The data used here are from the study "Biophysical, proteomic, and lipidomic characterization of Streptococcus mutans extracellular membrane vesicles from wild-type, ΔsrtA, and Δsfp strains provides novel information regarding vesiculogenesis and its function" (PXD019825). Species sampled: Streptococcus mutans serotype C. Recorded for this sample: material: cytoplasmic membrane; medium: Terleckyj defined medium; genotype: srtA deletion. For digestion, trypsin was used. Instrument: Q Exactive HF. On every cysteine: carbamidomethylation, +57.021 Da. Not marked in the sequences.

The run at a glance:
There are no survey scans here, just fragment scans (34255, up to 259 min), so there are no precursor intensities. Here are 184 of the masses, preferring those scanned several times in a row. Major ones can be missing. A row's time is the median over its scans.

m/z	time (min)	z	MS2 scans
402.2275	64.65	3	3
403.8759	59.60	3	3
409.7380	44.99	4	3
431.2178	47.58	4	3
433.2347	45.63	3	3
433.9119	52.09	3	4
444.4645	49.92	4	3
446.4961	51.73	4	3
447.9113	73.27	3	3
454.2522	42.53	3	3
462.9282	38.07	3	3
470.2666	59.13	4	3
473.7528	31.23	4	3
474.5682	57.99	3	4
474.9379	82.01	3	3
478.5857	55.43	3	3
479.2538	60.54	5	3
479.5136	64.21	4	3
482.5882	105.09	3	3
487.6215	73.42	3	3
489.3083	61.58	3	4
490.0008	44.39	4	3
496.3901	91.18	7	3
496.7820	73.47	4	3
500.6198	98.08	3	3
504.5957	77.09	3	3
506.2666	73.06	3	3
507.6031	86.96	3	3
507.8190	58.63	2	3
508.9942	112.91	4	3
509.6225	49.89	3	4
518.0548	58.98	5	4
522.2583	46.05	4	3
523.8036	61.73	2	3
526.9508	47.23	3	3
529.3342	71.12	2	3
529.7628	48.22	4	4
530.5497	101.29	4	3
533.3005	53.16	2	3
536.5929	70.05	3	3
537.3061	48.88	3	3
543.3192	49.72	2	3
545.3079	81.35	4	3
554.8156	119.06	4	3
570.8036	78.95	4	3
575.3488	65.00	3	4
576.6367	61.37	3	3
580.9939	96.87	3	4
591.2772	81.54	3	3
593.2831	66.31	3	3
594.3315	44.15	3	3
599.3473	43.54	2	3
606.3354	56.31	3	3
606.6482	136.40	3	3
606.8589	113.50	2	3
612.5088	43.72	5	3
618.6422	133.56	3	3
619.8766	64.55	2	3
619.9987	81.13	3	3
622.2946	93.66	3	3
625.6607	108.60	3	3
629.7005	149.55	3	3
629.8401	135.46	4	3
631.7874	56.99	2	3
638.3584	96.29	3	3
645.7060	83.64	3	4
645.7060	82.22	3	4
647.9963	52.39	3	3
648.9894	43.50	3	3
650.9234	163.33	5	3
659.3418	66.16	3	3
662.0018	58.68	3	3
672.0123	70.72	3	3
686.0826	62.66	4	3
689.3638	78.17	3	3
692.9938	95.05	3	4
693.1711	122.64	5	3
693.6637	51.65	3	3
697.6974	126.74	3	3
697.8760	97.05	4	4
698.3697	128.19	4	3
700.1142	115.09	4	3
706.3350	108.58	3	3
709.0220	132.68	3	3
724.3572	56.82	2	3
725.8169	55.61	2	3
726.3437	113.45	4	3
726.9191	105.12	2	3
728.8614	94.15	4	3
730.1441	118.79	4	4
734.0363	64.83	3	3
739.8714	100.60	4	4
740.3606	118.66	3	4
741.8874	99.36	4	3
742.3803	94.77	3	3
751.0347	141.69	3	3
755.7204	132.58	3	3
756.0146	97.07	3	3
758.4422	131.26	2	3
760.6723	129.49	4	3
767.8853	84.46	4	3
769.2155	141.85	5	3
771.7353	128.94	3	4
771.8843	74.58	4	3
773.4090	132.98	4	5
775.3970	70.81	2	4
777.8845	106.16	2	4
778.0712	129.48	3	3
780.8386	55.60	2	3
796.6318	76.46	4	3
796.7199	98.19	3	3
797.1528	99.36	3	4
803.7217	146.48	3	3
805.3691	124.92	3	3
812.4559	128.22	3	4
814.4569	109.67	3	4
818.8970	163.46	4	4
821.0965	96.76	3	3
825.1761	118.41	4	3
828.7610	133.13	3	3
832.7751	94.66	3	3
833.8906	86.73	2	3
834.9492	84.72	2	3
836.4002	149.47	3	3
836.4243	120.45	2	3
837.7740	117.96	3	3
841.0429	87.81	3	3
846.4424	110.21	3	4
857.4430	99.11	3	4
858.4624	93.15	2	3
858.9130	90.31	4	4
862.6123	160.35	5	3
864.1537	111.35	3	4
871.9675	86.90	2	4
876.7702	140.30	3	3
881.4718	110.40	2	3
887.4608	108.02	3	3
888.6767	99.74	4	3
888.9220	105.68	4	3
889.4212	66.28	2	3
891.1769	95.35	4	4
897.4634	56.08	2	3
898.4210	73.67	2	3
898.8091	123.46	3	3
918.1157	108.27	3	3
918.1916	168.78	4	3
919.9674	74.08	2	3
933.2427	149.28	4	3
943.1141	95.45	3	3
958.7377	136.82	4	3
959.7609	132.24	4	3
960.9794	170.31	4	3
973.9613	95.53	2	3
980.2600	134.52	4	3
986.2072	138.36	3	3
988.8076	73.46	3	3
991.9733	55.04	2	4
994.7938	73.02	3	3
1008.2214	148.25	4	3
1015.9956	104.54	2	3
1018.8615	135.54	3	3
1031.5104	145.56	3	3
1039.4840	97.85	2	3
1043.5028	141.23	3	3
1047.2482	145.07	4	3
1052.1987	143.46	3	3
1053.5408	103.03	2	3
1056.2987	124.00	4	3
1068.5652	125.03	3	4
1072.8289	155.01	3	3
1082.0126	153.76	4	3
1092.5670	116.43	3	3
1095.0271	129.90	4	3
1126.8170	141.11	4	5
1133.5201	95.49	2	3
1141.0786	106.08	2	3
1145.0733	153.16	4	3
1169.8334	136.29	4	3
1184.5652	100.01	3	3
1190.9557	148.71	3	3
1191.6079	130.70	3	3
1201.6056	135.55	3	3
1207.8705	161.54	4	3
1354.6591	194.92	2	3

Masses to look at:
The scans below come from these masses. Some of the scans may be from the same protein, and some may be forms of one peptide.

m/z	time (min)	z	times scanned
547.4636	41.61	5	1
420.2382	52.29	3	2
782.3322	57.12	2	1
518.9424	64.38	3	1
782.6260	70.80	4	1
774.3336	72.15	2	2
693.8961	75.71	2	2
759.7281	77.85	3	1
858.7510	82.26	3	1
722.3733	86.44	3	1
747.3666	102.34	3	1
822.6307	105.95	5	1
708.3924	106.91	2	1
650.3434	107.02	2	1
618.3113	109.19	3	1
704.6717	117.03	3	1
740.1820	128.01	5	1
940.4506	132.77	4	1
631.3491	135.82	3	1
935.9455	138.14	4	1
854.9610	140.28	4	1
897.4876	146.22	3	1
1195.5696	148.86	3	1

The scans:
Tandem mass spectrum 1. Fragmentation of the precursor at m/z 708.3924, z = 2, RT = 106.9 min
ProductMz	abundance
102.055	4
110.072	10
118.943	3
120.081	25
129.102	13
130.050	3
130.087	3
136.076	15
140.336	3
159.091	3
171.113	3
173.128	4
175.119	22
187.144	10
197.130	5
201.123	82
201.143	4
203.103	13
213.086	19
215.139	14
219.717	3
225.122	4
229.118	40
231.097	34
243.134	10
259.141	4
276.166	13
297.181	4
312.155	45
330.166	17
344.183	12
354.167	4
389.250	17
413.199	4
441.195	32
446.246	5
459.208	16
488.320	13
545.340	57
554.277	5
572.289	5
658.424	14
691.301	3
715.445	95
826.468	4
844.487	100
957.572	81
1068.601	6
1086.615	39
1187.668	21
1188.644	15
Assignments: y1 +R 175.119, y2 +T 276.166, y3 +L 389.250, y4 +V 488.320, y5 +G 545.340, y6 +L 658.424, y7 +G 715.445, y8 +E 844.487, y9 +L 957.572, y10 +E 1086.615, y11 +T 1187.668, b2 +DL 229.118, b3 +T 330.166, b4 +E 459.208, b5 +L 572.289, y2-NH3 259.141, y10-H2O 1068.601, b3-H2O 312.155, b4-H2O 441.195, b5-H2O 554.277, a2 201.123, internal GL 171.113, internal LT-CO 187.144, internal LT-H2O 197.130, internal TE-CO 203.103, internal TE-H2O 213.086, internal LT 215.139, internal EL-H2O 225.122, internal TE 231.097, internal EL 243.134, internal LTE 344.183, E immonium 102.055
Hits:
* DLTELEGLGVLTR (very high, 99%)
Source protein: Lactose phosphotransferase system repressor (lacR, P26422)

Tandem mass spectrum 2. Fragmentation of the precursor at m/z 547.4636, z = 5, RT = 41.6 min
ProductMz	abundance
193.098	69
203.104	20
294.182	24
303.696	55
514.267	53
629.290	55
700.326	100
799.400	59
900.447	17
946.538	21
Assignments: y2 +FK 294.182, y4 +GY 514.267, y5 +N(+0.98) 629.290, y6 +A 700.326, y7 +V 799.400, y8 +T 900.447, b2 +TT 203.104
Hits:
* TTDSAGKEIKPEMDSDKTVAN(+0.98)GYFK (high, 90%)
Source protein: Zinc ABC transporter substrate-binding protein AdcA (IGS65_001820, A0AAX1K462)

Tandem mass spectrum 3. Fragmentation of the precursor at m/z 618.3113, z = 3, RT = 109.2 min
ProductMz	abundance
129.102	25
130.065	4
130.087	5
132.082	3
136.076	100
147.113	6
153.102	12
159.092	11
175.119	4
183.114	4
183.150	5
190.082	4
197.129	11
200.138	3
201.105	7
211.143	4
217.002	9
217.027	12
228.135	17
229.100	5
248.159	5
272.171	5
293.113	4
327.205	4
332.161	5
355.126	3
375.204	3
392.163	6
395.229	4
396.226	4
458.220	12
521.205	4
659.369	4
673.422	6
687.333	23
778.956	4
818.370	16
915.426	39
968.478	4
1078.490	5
Assignments: y1 +K 147.113, y2 +T 248.159, y3 +F 395.229, y5 +YE 687.333, y6 +M 818.370, y7 +P 915.426, y7++ 458.220, y8 +Y 1078.490, b2 +LN 228.135, b3 +V 327.205, y1-H2O 129.102, y1-NH3 130.087, a2 200.138, internal PM-CO 201.105, internal PM 229.100, internal YE 293.113, internal YPM 392.163, internal PMYE 521.205, Y immonium 136.076
Hits:
* LNVVTTFYPMYEFTK (very high, 99%)
Source protein: Zinc ABC transporter substrate-binding protein AdcA (IGS65_001820, A0AAX1K462)

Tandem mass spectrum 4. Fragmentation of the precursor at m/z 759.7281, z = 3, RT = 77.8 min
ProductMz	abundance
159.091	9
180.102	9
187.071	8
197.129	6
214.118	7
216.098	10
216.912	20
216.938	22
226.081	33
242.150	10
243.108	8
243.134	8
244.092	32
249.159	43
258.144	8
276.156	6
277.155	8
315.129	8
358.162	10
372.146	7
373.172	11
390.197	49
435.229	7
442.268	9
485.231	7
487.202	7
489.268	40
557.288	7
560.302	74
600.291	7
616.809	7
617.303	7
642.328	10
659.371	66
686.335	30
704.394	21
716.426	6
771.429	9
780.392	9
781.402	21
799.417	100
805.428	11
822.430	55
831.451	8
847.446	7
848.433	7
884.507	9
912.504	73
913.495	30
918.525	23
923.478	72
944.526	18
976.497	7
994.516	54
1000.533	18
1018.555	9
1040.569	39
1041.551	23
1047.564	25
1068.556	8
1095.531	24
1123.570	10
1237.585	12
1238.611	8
Assignments: y2 +EK 276.156, y3 +N 390.197, y4 +V 489.268, y5 +A 560.302, y6 +V 659.371, y7 +Y 822.430, y8 +T 923.478, y9 +A 994.516, y10 +E 1123.570, y11 +N 1237.585, b4 442.268, b5 +D 557.288, b6 +E 686.335, b7 +L 799.417, b8 +L 912.504, b9 +Q 1040.569, b11++ +NE 642.328, y2-H2O 258.144, y3-NH3 373.172, y9-H2O 976.497, b7-H2O 781.402, a7 771.429, a8 884.507, internal VN 214.118, internal NE-CO 216.098, internal NE-H2O 226.081, internal LQ 242.150, internal QN 243.108, internal LE 243.134, internal NE 244.092, internal NEA 315.129, internal LED 358.162, internal LEDE 487.202
Hits:
* KALEDELLQNEATYVAVNEK (very high, 99%)
Source protein: DUF2079 domain-containing protein (SMU_2075c, Q8DRY1)

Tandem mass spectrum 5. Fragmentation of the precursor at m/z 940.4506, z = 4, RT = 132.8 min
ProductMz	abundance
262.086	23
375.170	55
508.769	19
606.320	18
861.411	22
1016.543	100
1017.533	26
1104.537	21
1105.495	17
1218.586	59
Assignments: y5 606.320, y9 1016.543, y9++ 508.769, y11 +SD 1218.586, b2 +M(+15.99)N 262.086, b3 +I 375.170
Hits:
* M(+15.99)NIYDQLQAVEDRYEELGELLSDPDVVSDTKR selected as M+2 (low, 40%)
* M(+15.99)NIYDQLQ(+0.98)AVEDRYEELGELLSDPDVVSDTKR selected as M+1 (very low, 10%)
* M(+15.99)NIYDQ(+0.98)LQAVEDRYEELGELLSDPDVVSDTKR selected as M+1 (very low, 10%)
* none of these (low, 40%)
The extra dalton could be deamidation or an isotope peak.
Source protein: Peptide chain release factor 1 (prfA, Q8DU64), if the peptide is right

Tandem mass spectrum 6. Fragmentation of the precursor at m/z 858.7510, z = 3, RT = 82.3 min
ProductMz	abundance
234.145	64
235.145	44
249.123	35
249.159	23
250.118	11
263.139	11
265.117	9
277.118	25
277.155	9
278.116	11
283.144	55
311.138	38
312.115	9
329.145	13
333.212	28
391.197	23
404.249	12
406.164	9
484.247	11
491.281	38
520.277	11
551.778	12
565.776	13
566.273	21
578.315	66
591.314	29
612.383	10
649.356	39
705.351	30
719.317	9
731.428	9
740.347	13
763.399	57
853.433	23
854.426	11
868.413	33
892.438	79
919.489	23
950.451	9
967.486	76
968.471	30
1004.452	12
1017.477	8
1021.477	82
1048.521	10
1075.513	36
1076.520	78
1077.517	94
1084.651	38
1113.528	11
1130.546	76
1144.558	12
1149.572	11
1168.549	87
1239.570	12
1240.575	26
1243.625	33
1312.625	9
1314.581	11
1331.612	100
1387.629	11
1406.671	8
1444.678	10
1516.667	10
Assignments: y2 +SK 234.145, y3 +V 333.212, y4 +A 404.249, y5 +S 491.281, y6 +S 578.315, y7 +A 649.356, y8 +N 763.399, y9 +E 892.438, y10 +E 1021.477, y11 +F 1168.549, y12 +Y 1331.612, y13 +I 1444.678, b2 +YV 263.139, b4 +KE 520.277, b6 +YG 740.347, b7 +I 853.433, b8 +N 967.486, b8++ 484.247, b9 +Y 1130.546, b9++ 565.776, b10 +I 1243.625, b11 +Y 1406.671, y10-NH3 1004.452, y12-NH3 1314.581, b8-NH3 950.451, b9-NH3 1113.528, a2 235.145, internal FE-CO 249.123, internal YI-CO 249.159, internal FE 277.118, internal YI 277.155, internal YF-CO 283.144, internal YF 311.138, internal INY 391.197
Hits:
* YVKEYGINYIYFEENASSAVSK (very high, 99%)
Source protein: Zinc ABC transporter substrate-binding protein AdcA (IGS65_001820, A0AAX1K462)

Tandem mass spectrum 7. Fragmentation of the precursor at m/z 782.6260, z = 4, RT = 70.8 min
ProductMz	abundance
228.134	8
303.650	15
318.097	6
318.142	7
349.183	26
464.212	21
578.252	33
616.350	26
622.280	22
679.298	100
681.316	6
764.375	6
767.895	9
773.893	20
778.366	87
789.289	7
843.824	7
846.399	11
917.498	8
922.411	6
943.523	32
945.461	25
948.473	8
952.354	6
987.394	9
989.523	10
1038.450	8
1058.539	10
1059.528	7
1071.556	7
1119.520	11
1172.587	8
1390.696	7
Assignments: y3 +SSR 349.183, y4 +D 464.212, y5 +N 578.252, y6 +T 679.298, y7 +V 778.366, y9 +GI 948.473, b7 846.399, b8 +V 945.461, b9 +L 1058.539, b10 +N 1172.587, internal QV 228.134
Hits:
* YPKDQVDVLNLYGDKGDGSDGIVTNDSSR (high, 90%)
Source protein: Alpha/beta hydrolase (IGS65_002895, A0AAX1K3T3)

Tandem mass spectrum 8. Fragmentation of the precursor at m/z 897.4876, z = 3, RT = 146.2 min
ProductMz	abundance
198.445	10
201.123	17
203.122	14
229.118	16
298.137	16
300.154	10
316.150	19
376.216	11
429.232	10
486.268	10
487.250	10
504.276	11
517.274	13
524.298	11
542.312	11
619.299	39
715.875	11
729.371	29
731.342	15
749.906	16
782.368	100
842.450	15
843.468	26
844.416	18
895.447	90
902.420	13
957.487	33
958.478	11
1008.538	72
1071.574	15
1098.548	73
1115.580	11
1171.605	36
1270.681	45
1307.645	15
Assignments: y3 +TQK 376.216, y4 +Q 504.276, y5 +D 619.299, y6 +Y 782.368, y7 +L 895.447, y8 +I 1008.538, b2 +LD 229.118, b3 +S 316.150, b4 +I 429.232, b5 +L 542.312, b11 1171.605, b12 +V 1270.681, b14++ +ID 749.906, y4-H2O 486.268, y4-NH3 487.250, b3-H2O 298.137, b5-H2O 524.298, a2 201.123, internal IDA 300.154
Hits:
* LDSILSGKLDEVIDALILYDQTQK (very high, 99%)
Source protein: Peptide chain release factor 1 (prfA, Q8DU64)

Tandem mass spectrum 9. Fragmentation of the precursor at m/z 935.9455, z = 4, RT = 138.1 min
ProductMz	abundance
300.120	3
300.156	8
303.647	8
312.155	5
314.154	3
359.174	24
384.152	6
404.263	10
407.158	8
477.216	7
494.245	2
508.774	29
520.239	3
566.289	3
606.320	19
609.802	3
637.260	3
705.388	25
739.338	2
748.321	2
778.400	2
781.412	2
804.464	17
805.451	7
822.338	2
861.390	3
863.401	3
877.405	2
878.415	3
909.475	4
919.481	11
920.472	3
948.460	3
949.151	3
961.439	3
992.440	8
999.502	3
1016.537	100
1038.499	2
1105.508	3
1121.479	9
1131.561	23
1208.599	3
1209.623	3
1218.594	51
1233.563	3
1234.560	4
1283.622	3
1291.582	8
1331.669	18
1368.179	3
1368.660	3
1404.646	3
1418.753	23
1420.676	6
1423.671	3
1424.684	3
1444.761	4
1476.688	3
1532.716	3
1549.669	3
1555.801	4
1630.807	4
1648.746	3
Assignments: y3 +TKR 404.263, y5 +SD 606.320, y6 +V 705.388, y7 +V 804.464, y8 +D 919.481, y9 +P 1016.537, y9++ 508.774, y10 +D 1131.561, y10++ 566.289, y11 +S 1218.594, y11++ 609.802, y12 +L 1331.669, y13 +L 1444.761, y15 +GE 1630.807, y24++ 1368.179, b3 +MNI 359.174, b5 +YD 637.260, b7 +QL 878.415, y9-NH3 999.502, y14-H2O 1555.801, y14-H2O++ 778.400, y25-NH3++ 1423.671, b7-NH3 861.390, internal SDP 300.120, internal AVE 300.156, internal PDV 312.155, internal YDQ 407.158, internal IYDQ 520.239
Hits:
* MNIYDQLQAVEDRYEELGELLSDPDVVSDTKR (high, 90%)
Source protein: Peptide chain release factor 1 (prfA, Q8DU64)

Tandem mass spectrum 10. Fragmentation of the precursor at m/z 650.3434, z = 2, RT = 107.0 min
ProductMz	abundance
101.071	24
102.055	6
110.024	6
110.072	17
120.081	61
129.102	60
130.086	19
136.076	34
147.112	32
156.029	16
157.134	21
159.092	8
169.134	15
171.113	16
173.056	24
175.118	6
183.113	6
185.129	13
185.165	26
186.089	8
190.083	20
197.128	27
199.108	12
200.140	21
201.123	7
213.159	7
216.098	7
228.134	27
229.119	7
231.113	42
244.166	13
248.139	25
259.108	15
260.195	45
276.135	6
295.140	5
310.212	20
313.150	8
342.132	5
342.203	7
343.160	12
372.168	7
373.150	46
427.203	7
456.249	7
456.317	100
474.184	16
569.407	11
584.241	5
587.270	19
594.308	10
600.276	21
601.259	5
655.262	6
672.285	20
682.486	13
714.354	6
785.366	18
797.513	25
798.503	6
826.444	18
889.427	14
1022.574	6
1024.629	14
Assignments: y1 +K 147.112, y2 +I 260.195, b2 +QV 228.134, b3 +D 343.160, y1-H2O 129.102, y1-NH3 130.086, a1 101.071, a2 200.140, H immonium 110.072, F immonium 120.081
Hits:
* QVDIAGHFDGIK (low, 50%)
* DLQVLHDSMIK selected as M+1 (very low, 10%)
* none of these (low, 40%)
Another sequence also explains some of the peaks.
Source protein: Alpha/beta hydrolase (IGS65_002895, A0AAX1K3T3), if the peptide is right

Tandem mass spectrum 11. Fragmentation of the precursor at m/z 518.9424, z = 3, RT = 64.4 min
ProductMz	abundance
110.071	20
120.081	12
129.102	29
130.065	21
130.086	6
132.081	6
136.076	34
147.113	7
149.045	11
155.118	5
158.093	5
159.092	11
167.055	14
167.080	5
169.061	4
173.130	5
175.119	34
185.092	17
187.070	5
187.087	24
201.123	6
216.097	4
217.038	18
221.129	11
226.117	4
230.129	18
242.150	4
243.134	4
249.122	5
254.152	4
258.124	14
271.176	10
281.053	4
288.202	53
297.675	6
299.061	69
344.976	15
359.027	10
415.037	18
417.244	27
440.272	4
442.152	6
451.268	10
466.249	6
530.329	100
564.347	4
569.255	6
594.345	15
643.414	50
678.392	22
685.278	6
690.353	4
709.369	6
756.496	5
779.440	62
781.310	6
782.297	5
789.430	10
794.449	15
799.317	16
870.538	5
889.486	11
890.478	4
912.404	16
Assignments: y1 +R 175.119, y2 +I 288.202, y3 +E 417.244, y4 +L 530.329, y5 +I 643.414, y6 +I 756.496, y7 +N 870.538, b4 442.152, b6 +DK 685.278, b7 +N 799.317, b8 +I 912.404, y1-NH3 158.093, y2-NH3 271.176, b7-H2O 781.310, b7-NH3 782.297, a2 185.092
Hits:
* DPNDDKNIILEIR (very high, 99%)
Source protein: Peptide chain release factor 1 (prfA, Q8DU64)

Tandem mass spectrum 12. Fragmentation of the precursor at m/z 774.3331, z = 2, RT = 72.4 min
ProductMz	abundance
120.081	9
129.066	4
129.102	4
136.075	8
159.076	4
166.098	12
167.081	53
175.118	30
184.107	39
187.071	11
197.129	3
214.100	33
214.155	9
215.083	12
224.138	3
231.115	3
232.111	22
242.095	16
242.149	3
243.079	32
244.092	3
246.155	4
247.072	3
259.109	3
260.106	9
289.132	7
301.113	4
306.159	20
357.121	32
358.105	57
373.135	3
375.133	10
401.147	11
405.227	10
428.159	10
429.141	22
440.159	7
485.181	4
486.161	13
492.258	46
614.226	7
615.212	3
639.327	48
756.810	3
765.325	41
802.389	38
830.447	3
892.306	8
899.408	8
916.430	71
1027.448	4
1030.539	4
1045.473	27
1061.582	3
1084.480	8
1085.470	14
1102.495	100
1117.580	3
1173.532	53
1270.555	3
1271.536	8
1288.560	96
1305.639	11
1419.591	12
Assignments: y1 +R 175.118, y2 +M 306.159, y3 +V 405.227, y4 +S 492.258, y5 +F 639.327, y6 +Y 802.389, y7 +N 916.430, y8 +E 1045.473, y9 +G 1102.495, y10 +A 1173.532, y11 +D 1288.560, y12 +M 1419.591, b2 +QM 260.106, b3 +D 375.133, y2-NH3 289.132, y7-NH3 899.408, y9-H2O 1084.480, y9-NH3 1085.470, y11-H2O 1270.555, y11-NH3 1271.536, b2-H2O 242.095, b2-NH3 243.079, b3-H2O 357.121, b3-NH3 358.105, b4-H2O 428.159, b4-NH3 429.141, b5-H2O 485.181, b5-NH3 486.161, b6-H2O 614.226, b8-NH3 892.306, a2 232.111, precursor-H2O++ 765.325, internal AG 129.066, internal DA-CO 159.076, internal DA 187.071, internal VM 231.115, internal EN 244.092, internal MD 247.072, internal GEN 301.113, internal DAGE 373.135, F immonium 120.081, Y immonium 136.075
Hits:
* QMDAGENYFSVMR (very high, 99%)
Source protein: Zinc ABC transporter substrate-binding protein AdcA (IGS65_001820, A0AAX1K462)

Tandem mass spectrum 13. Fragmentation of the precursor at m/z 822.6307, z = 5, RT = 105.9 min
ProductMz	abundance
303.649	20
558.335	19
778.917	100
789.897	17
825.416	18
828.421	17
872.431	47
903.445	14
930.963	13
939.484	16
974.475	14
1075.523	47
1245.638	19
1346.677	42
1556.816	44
Assignments: y5 558.335, y8 +ESE 903.445, y9 +A 974.475, y10 +T 1075.523, y13 +TGL 1346.677, y15 +PI 1556.816, y15++ 778.917, b11 1245.638, b14++ +GYL 789.897, b15++ +A 825.416, b17++ +LD 939.484, b17-NH3++ 930.963
Hits:
* QKSFVTQHAAFGYLALDYGLTQIPITGLTAESEPSAKR (high, 90%)
Source protein: Zinc ABC transporter substrate-binding protein AdcA (IGS65_001820, A0AAX1K462)

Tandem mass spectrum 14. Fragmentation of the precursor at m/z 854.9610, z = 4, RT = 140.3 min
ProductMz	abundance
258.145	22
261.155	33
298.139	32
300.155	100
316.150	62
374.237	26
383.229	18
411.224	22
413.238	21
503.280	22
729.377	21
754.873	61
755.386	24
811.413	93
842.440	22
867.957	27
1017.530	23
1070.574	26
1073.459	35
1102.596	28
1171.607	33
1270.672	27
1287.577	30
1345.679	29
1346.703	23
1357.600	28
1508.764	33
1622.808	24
Compared with scan 8, this peptide measures about 726.37 Da heavier. Recurring here: scan 8's b3, b11 and b12. Moved by the same mass: scan 8's y3 to 1102.596 (y9 here), y5 to 1345.679 (y11 here).
Assignments: y2 +NK 261.155, y3 +L 374.237, y4 +E 503.280, y9 1102.596, y11 +DQ 1345.679, y12++ +Y 754.873, y13++ +L 811.413, y14++ +I 867.957, y17++ +DAL 1017.530, b3 +LDS 316.150, b11 1171.607, b12 +V 1270.672, b3-H2O 298.139, b4-H2O 411.224, internal IDAL 413.238
Hits:
* LDSILSGKLDEVIDALILYDQTQKLEELNK (high, 90%)
Source protein: Peptide chain release factor 1 (prfA, Q8DU64)

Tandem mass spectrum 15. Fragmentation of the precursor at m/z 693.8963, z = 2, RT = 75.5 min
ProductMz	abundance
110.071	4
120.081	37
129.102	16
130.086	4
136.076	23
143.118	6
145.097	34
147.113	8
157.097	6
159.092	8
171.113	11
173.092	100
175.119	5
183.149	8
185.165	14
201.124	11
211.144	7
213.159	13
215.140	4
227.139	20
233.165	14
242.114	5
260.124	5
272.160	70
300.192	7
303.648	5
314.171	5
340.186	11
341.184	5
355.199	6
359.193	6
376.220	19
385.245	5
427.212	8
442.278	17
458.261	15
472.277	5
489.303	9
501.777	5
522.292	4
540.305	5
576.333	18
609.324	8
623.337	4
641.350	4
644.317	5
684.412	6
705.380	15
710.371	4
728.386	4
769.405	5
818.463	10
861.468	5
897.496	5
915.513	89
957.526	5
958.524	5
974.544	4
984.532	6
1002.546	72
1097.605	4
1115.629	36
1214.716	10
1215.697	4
Assignments: y1 +K 147.113, y3 +TQ 376.220, y4 +L 489.303, y5 +S 576.333, y6 +E 705.380, y7 +L 818.463, y8 +P 915.513, y8++ 458.261, y9 +S 1002.546, y9++ 501.777, y10 +L 1115.629, b2 +TA 173.092, b3 +V 272.160, b4 +L 385.245, b5 +S 472.277, y1-H2O 129.102, y1-NH3 130.086, y3-NH3 359.193, y8-H2O 897.496, y9-H2O 984.532, a2 145.097, internal AV-CO 143.118, internal AV 171.113, internal PL-CO 183.149, internal VL-CO 185.165, internal LS 201.124, internal PL 211.144, internal VL 213.159, internal LT 215.140, internal VLS 300.192, internal PLE 340.186, internal PLESL 540.305, internal PLESLT 641.350
Hits:
* TAVLSPLESLTQK (very high, 99%)
Source protein: Zinc ABC transporter substrate-binding protein AdcA (IGS65_001820, A0AAX1K462)

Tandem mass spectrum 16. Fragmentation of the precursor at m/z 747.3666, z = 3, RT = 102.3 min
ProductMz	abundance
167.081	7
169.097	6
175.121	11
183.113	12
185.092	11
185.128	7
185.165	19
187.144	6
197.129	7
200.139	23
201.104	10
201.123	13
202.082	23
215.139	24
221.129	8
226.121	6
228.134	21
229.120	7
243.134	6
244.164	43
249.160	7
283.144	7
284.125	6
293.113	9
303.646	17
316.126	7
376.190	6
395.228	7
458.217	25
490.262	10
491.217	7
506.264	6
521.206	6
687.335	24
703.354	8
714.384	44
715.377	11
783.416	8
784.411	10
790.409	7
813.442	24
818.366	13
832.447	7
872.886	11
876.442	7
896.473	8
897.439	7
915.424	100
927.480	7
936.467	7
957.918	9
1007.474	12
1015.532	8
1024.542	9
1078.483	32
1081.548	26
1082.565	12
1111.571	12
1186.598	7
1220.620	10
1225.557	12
Compared with scan 3, the neutral mass is about 387.17 Da heavier. Recurring here: scan 3's y3, y5, y6, y7, y7++ and y8. Moved by the same mass: scan 3's b3 to 714.384 (b7 here).
Assignments: y3 +FTK 395.228, y5 +YE 687.335, y6 +M 818.366, y7 +P 915.424, y7++ 458.217, y8 +Y 1078.483, y9 +F 1225.557, b2 +SN 202.082, b7 714.384, b8 +V 813.442, b10 +TT 1015.532, y4-H2O 506.264, b9-H2O 896.473, b13-NH3++ 703.354, internal PMYE 521.206
Hits:
* SNGKLN(+0.98)VVTTFYPMYEFTK (moderate, 70%)
* SN(+0.98)GKLNVVTTFYPMYEFTK (very low, 25%)
Positional isomers that this scan does not fully resolve.
Source protein: Zinc ABC transporter substrate-binding protein AdcA (IGS65_001820, A0AAX1K462)

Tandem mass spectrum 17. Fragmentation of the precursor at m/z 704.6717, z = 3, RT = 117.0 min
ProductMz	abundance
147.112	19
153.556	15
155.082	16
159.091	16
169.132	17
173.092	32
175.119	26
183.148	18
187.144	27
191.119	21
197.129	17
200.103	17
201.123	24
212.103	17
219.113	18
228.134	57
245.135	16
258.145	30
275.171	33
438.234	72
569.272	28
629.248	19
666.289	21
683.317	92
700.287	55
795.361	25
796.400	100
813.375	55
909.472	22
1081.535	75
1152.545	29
Assignments: y1 +K 147.112, y2 +Q 275.171, y3 +Y 438.234, y4 +M 569.272, y5 +N 683.317, y6 +L 796.400, y7 +L 909.472, y9 +GD 1081.535, b3 +GAA 200.103, b8 629.248, b9 +A 700.287, b10 +L 813.375, y2-NH3 258.145, y5-NH3 666.289, b10-H2O 795.361, internal FA-CO 191.119, internal FA 219.113, internal LN 228.134
Hits:
* GAAGGDEAALFAGDLLNMYQK (very high, 99%)
Source protein: Peptide chain release factor 1 (prfA, Q8DU64)

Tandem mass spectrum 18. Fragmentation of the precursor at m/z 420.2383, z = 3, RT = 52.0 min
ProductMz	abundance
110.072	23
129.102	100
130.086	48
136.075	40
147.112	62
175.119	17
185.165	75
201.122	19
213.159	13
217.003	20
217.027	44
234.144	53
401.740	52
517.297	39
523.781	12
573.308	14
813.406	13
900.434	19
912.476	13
Assignments: y1 +K 147.112, y2 +S 234.144, y7++ 401.740, y9++ +EN(+0.98) 523.781, y10++ +V 573.308, b2 +LV 213.159, b8 912.476, y1-H2O 129.102, y1-NH3 130.086, y4-NH3++ 201.122, a2 185.165
Hits:
* LVEN(+0.98)IRDALSK (very high, 98%)
Source protein: Zinc ABC transporter substrate-binding protein AdcA (IGS65_001820, A0AAX1K462)

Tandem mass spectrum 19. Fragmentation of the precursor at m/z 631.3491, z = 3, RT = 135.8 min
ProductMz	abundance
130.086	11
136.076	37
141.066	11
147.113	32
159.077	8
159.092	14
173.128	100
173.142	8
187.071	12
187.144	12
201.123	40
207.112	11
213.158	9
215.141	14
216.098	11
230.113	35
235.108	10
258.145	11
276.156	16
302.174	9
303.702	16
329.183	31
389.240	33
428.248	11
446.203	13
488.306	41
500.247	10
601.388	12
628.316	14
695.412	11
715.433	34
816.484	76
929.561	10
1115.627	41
Assignments: y1 +K 147.113, y2 +E 276.156, y3 +L 389.240, y4 +V 488.306, y5 +I 601.388, y6 +N 715.433, y7 +T 816.484, y8 +I 929.561, y10 +GE 1115.627, b2 +SI 201.123, b3 +T 302.174, y1-NH3 130.086, y2-H2O 258.145, a2 173.128, internal GE-CO 159.077, internal GE 187.071, internal IT-CO 187.144, internal SF-CO 207.112, internal IV 213.158, internal IT 215.141, internal QS 216.098, internal TQ 230.113, internal SF 235.108, internal ITN 329.183, internal TNIV 428.248
Hits:
* SITQSFIGEITNIVLEK (very high, 99%)
Source protein: Lactose phosphotransferase system repressor (lacR, P26422)

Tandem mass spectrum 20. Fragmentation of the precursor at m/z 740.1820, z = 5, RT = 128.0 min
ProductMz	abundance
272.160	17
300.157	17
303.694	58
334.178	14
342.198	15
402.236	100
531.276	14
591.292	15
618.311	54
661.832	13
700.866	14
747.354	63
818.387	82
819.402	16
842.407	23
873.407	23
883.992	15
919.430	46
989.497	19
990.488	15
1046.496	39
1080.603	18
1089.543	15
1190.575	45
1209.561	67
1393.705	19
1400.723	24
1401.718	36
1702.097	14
Assignments: y4 402.236, y5 +E 531.276, y6 +S 618.311, y7 +E 747.354, y8 +A 818.387, y9 +T 919.430, y11 +GL 1089.543, y12 +T 1190.575, y14 +PI 1400.723, y14++ 700.866, b3 +SFV 334.178, b8 842.407, b9 +F 989.497, b10 +G 1046.496, b11 +Y 1209.561, b12++ +L 661.832, b13 +A 1393.705, internal GLT 272.160, internal ALD 300.157, y14 isotope 1401.718
Hits:
* SFVTQHAAFGYLALDYGLTQIPITGLTAESEPSAK (high, 90%)
Source protein: Zinc ABC transporter substrate-binding protein AdcA (IGS65_001820, A0AAX1K462)

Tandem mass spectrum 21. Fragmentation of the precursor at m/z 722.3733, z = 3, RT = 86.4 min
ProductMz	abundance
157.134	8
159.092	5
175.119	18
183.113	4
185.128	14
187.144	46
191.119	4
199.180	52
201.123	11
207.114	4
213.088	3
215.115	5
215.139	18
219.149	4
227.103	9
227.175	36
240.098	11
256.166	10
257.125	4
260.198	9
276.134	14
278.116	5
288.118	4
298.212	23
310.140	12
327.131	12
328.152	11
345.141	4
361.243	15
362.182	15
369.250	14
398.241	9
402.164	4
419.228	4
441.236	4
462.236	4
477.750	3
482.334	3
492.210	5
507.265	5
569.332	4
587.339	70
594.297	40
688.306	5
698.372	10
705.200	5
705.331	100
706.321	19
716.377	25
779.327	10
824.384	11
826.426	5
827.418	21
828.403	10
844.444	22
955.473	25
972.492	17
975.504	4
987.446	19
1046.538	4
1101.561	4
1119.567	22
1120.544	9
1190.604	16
Assignments: y2 +LK 260.198, y3 +T 361.243, y5 +PE 587.339, y6 +E 716.377, y7 +Q 844.444, y8 +Q 972.492, y9 +F 1119.567, y10 +A 1190.604, b2 +LI 227.175, b3 +A 298.212, b5 +LA 482.334, b9 975.504, b10 +A 1046.538, y5-H2O 569.332, y6-H2O 698.372, y7-H2O 826.426, y7-NH3 827.418, y8-NH3 955.473, y8-H2O++ 477.750, y9-H2O 1101.561, a2 199.180, internal IA-CO 157.134, internal IA 185.128, internal TL-CO 187.144, internal TL 215.139, internal EP 227.103, internal ALA 256.166, internal QQ 257.125, internal FQ 276.134, internal YN 278.116, internal SEA 288.118, internal PET-H2O 310.140, internal PET 328.152, internal IALA 369.250, internal NSEA 402.164, internal ALAY 419.228, internal PETL 441.236, internal LAYN 462.236
Hits:
* LIALAYNSEAFQQEPETLK (very high, 98%)
Source protein: Glycosyltransferase family 2 protein (IGS65_001475, A0AAX1K335)

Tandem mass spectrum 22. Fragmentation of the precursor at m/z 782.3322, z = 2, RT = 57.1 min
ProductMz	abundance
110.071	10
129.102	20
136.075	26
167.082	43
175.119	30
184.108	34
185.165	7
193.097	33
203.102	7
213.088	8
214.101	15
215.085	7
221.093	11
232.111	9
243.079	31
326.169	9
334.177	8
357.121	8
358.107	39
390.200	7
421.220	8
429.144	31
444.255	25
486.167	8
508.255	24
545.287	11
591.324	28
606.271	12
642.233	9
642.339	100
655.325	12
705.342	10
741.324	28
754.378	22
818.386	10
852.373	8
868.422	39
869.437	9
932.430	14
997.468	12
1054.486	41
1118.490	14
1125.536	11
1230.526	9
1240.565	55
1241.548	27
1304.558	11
Relative to scan 12, the neutral mass is about 16.00 Da heavier. The peaks in common include that scan's y1. Shifted by that mass: scan 12's y3 to 421.220, y4 to 508.255, y5 to 655.325, y6 to 818.386, y7 to 932.430.
Assignments: y1 +R 175.119, y3 +VM(+15.99) 421.220, y4 +S 508.255, y5 +F 655.325, y6 +Y 818.386, y7 +N 932.430, y9 +GE 1118.490, y11 +DA 1304.558, y4-CH4SO 444.255, y5-CH4SO 591.324, y8-CH4SO 997.468, y10-CH4SO 1125.536, y11-CH4SO 1240.565, b2-NH3 243.079, b3-H2O 357.121, b3-NH3 358.107, b4-NH3 429.144, b5-NH3 486.167, a2 232.111, internal FSV 334.177, Y immonium 136.075
Hits:
* QMDAGENYFSVM(+15.99)R (very high, 99%)
Source protein: Zinc ABC transporter substrate-binding protein AdcA (IGS65_001820, A0AAX1K462)

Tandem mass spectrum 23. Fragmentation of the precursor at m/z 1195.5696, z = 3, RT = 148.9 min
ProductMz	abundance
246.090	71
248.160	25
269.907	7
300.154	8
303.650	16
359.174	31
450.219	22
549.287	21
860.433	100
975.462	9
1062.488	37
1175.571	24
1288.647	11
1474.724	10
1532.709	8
Assignments: y2 +TK 248.160, y4 +SD 450.219, y5 +V 549.287, y8 +PDV 860.433, y9 +D 975.462, y10 +S 1062.488, y11 +L 1175.571, y12 +L 1288.647, y14 +GE 1474.724, b2 +MN 246.090, b3 +I 359.174, internal AVE 300.154
Hits:
* MNIYDQLQAVEDRYEELGELLSDPDVVSDTK (high, 90%)
Source protein: Peptide chain release factor 1 (prfA, Q8DU64)

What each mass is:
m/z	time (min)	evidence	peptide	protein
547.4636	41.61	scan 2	TTDSAGKEIKPEMDSDKTVAN(+0.98)GYFK	Zinc ABC transporter substrate-binding protein AdcA (A0AAX1K462)
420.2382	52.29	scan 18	LVEN(+0.98)IRDALSK	Zinc ABC transporter substrate-binding protein AdcA (A0AAX1K462)
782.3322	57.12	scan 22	QMDAGENYFSVM(+15.99)R	Zinc ABC transporter substrate-binding protein AdcA (A0AAX1K462)
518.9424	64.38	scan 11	DPNDDKNIILEIR	prfA
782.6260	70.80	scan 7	YPKDQVDVLNLYGDKGDGSDGIVTNDSSR	Alpha/beta hydrolase (A0AAX1K3T3)
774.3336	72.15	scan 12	QMDAGENYFSVMR	Zinc ABC transporter substrate-binding protein AdcA (A0AAX1K462)
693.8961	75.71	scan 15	TAVLSPLESLTQK	Zinc ABC transporter substrate-binding protein AdcA (A0AAX1K462)
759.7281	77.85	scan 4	KALEDELLQNEATYVAVNEK	DUF2079 domain-containing protein (Q8DRY1)
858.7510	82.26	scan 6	YVKEYGINYIYFEENASSAVSK	Zinc ABC transporter substrate-binding protein AdcA (A0AAX1K462)
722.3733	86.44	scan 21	LIALAYNSEAFQQEPETLK	Glycosyltransferase family 2 protein (A0AAX1K335)
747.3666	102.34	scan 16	SNGKLN(+0.98)VVTTFYPMYEFTK (site uncertain)	Zinc ABC transporter substrate-binding protein AdcA (A0AAX1K462)
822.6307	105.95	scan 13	QKSFVTQHAAFGYLALDYGLTQIPITGLTAESEPSAKR	Zinc ABC transporter substrate-binding protein AdcA (A0AAX1K462)
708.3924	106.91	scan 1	DLTELEGLGVLTR	lacR
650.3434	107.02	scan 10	QVDIAGHFDGIK (uncertain)	Alpha/beta hydrolase (A0AAX1K3T3), if the peptide is right
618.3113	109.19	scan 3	LNVVTTFYPMYEFTK	Zinc ABC transporter substrate-binding protein AdcA (A0AAX1K462)
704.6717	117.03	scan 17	GAAGGDEAALFAGDLLNMYQK	prfA
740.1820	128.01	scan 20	SFVTQHAAFGYLALDYGLTQIPITGLTAESEPSAK	Zinc ABC transporter substrate-binding protein AdcA (A0AAX1K462)
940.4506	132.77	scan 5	M(+15.99)NIYDQLQAVEDRYEELGELLSDPDVVSDTKR selected as M+2 (only a guess)	prfA, if the peptide is right
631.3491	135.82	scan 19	SITQSFIGEITNIVLEK	lacR
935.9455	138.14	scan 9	MNIYDQLQAVEDRYEELGELLSDPDVVSDTKR	prfA
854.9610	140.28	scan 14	LDSILSGKLDEVIDALILYDQTQKLEELNK	prfA
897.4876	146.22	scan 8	LDSILSGKLDEVIDALILYDQTQK	prfA
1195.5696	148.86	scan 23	MNIYDQLQAVEDRYEELGELLSDPDVVSDTK	prfA

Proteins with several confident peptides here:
- Scans 1 and 19: 2 peptides of Lactose phosphotransferase system repressor (lacR, P26422). These scans cover residues 39-51 and 149-165 of its 251 residues.
- Scans 2, 3, 6, 12, 13, 15, 16, 18, 20 and 22: 9 peptides of Zinc ABC transporter substrate-binding protein AdcA (IGS65_001820, A0AAX1K462). These scans cover residues 32-50, 154-164, 200-237, 244-265, 275-300 and 309-333 of its 505 residues.
- Scans 8, 9, 11, 14, 17 and 23: 6 peptides of Peptide chain release factor 1 (prfA, Q8DU64). These scans cover residues 1-32, 106-139 and 330-359 of its 359 residues. Scan 5 may belong here too.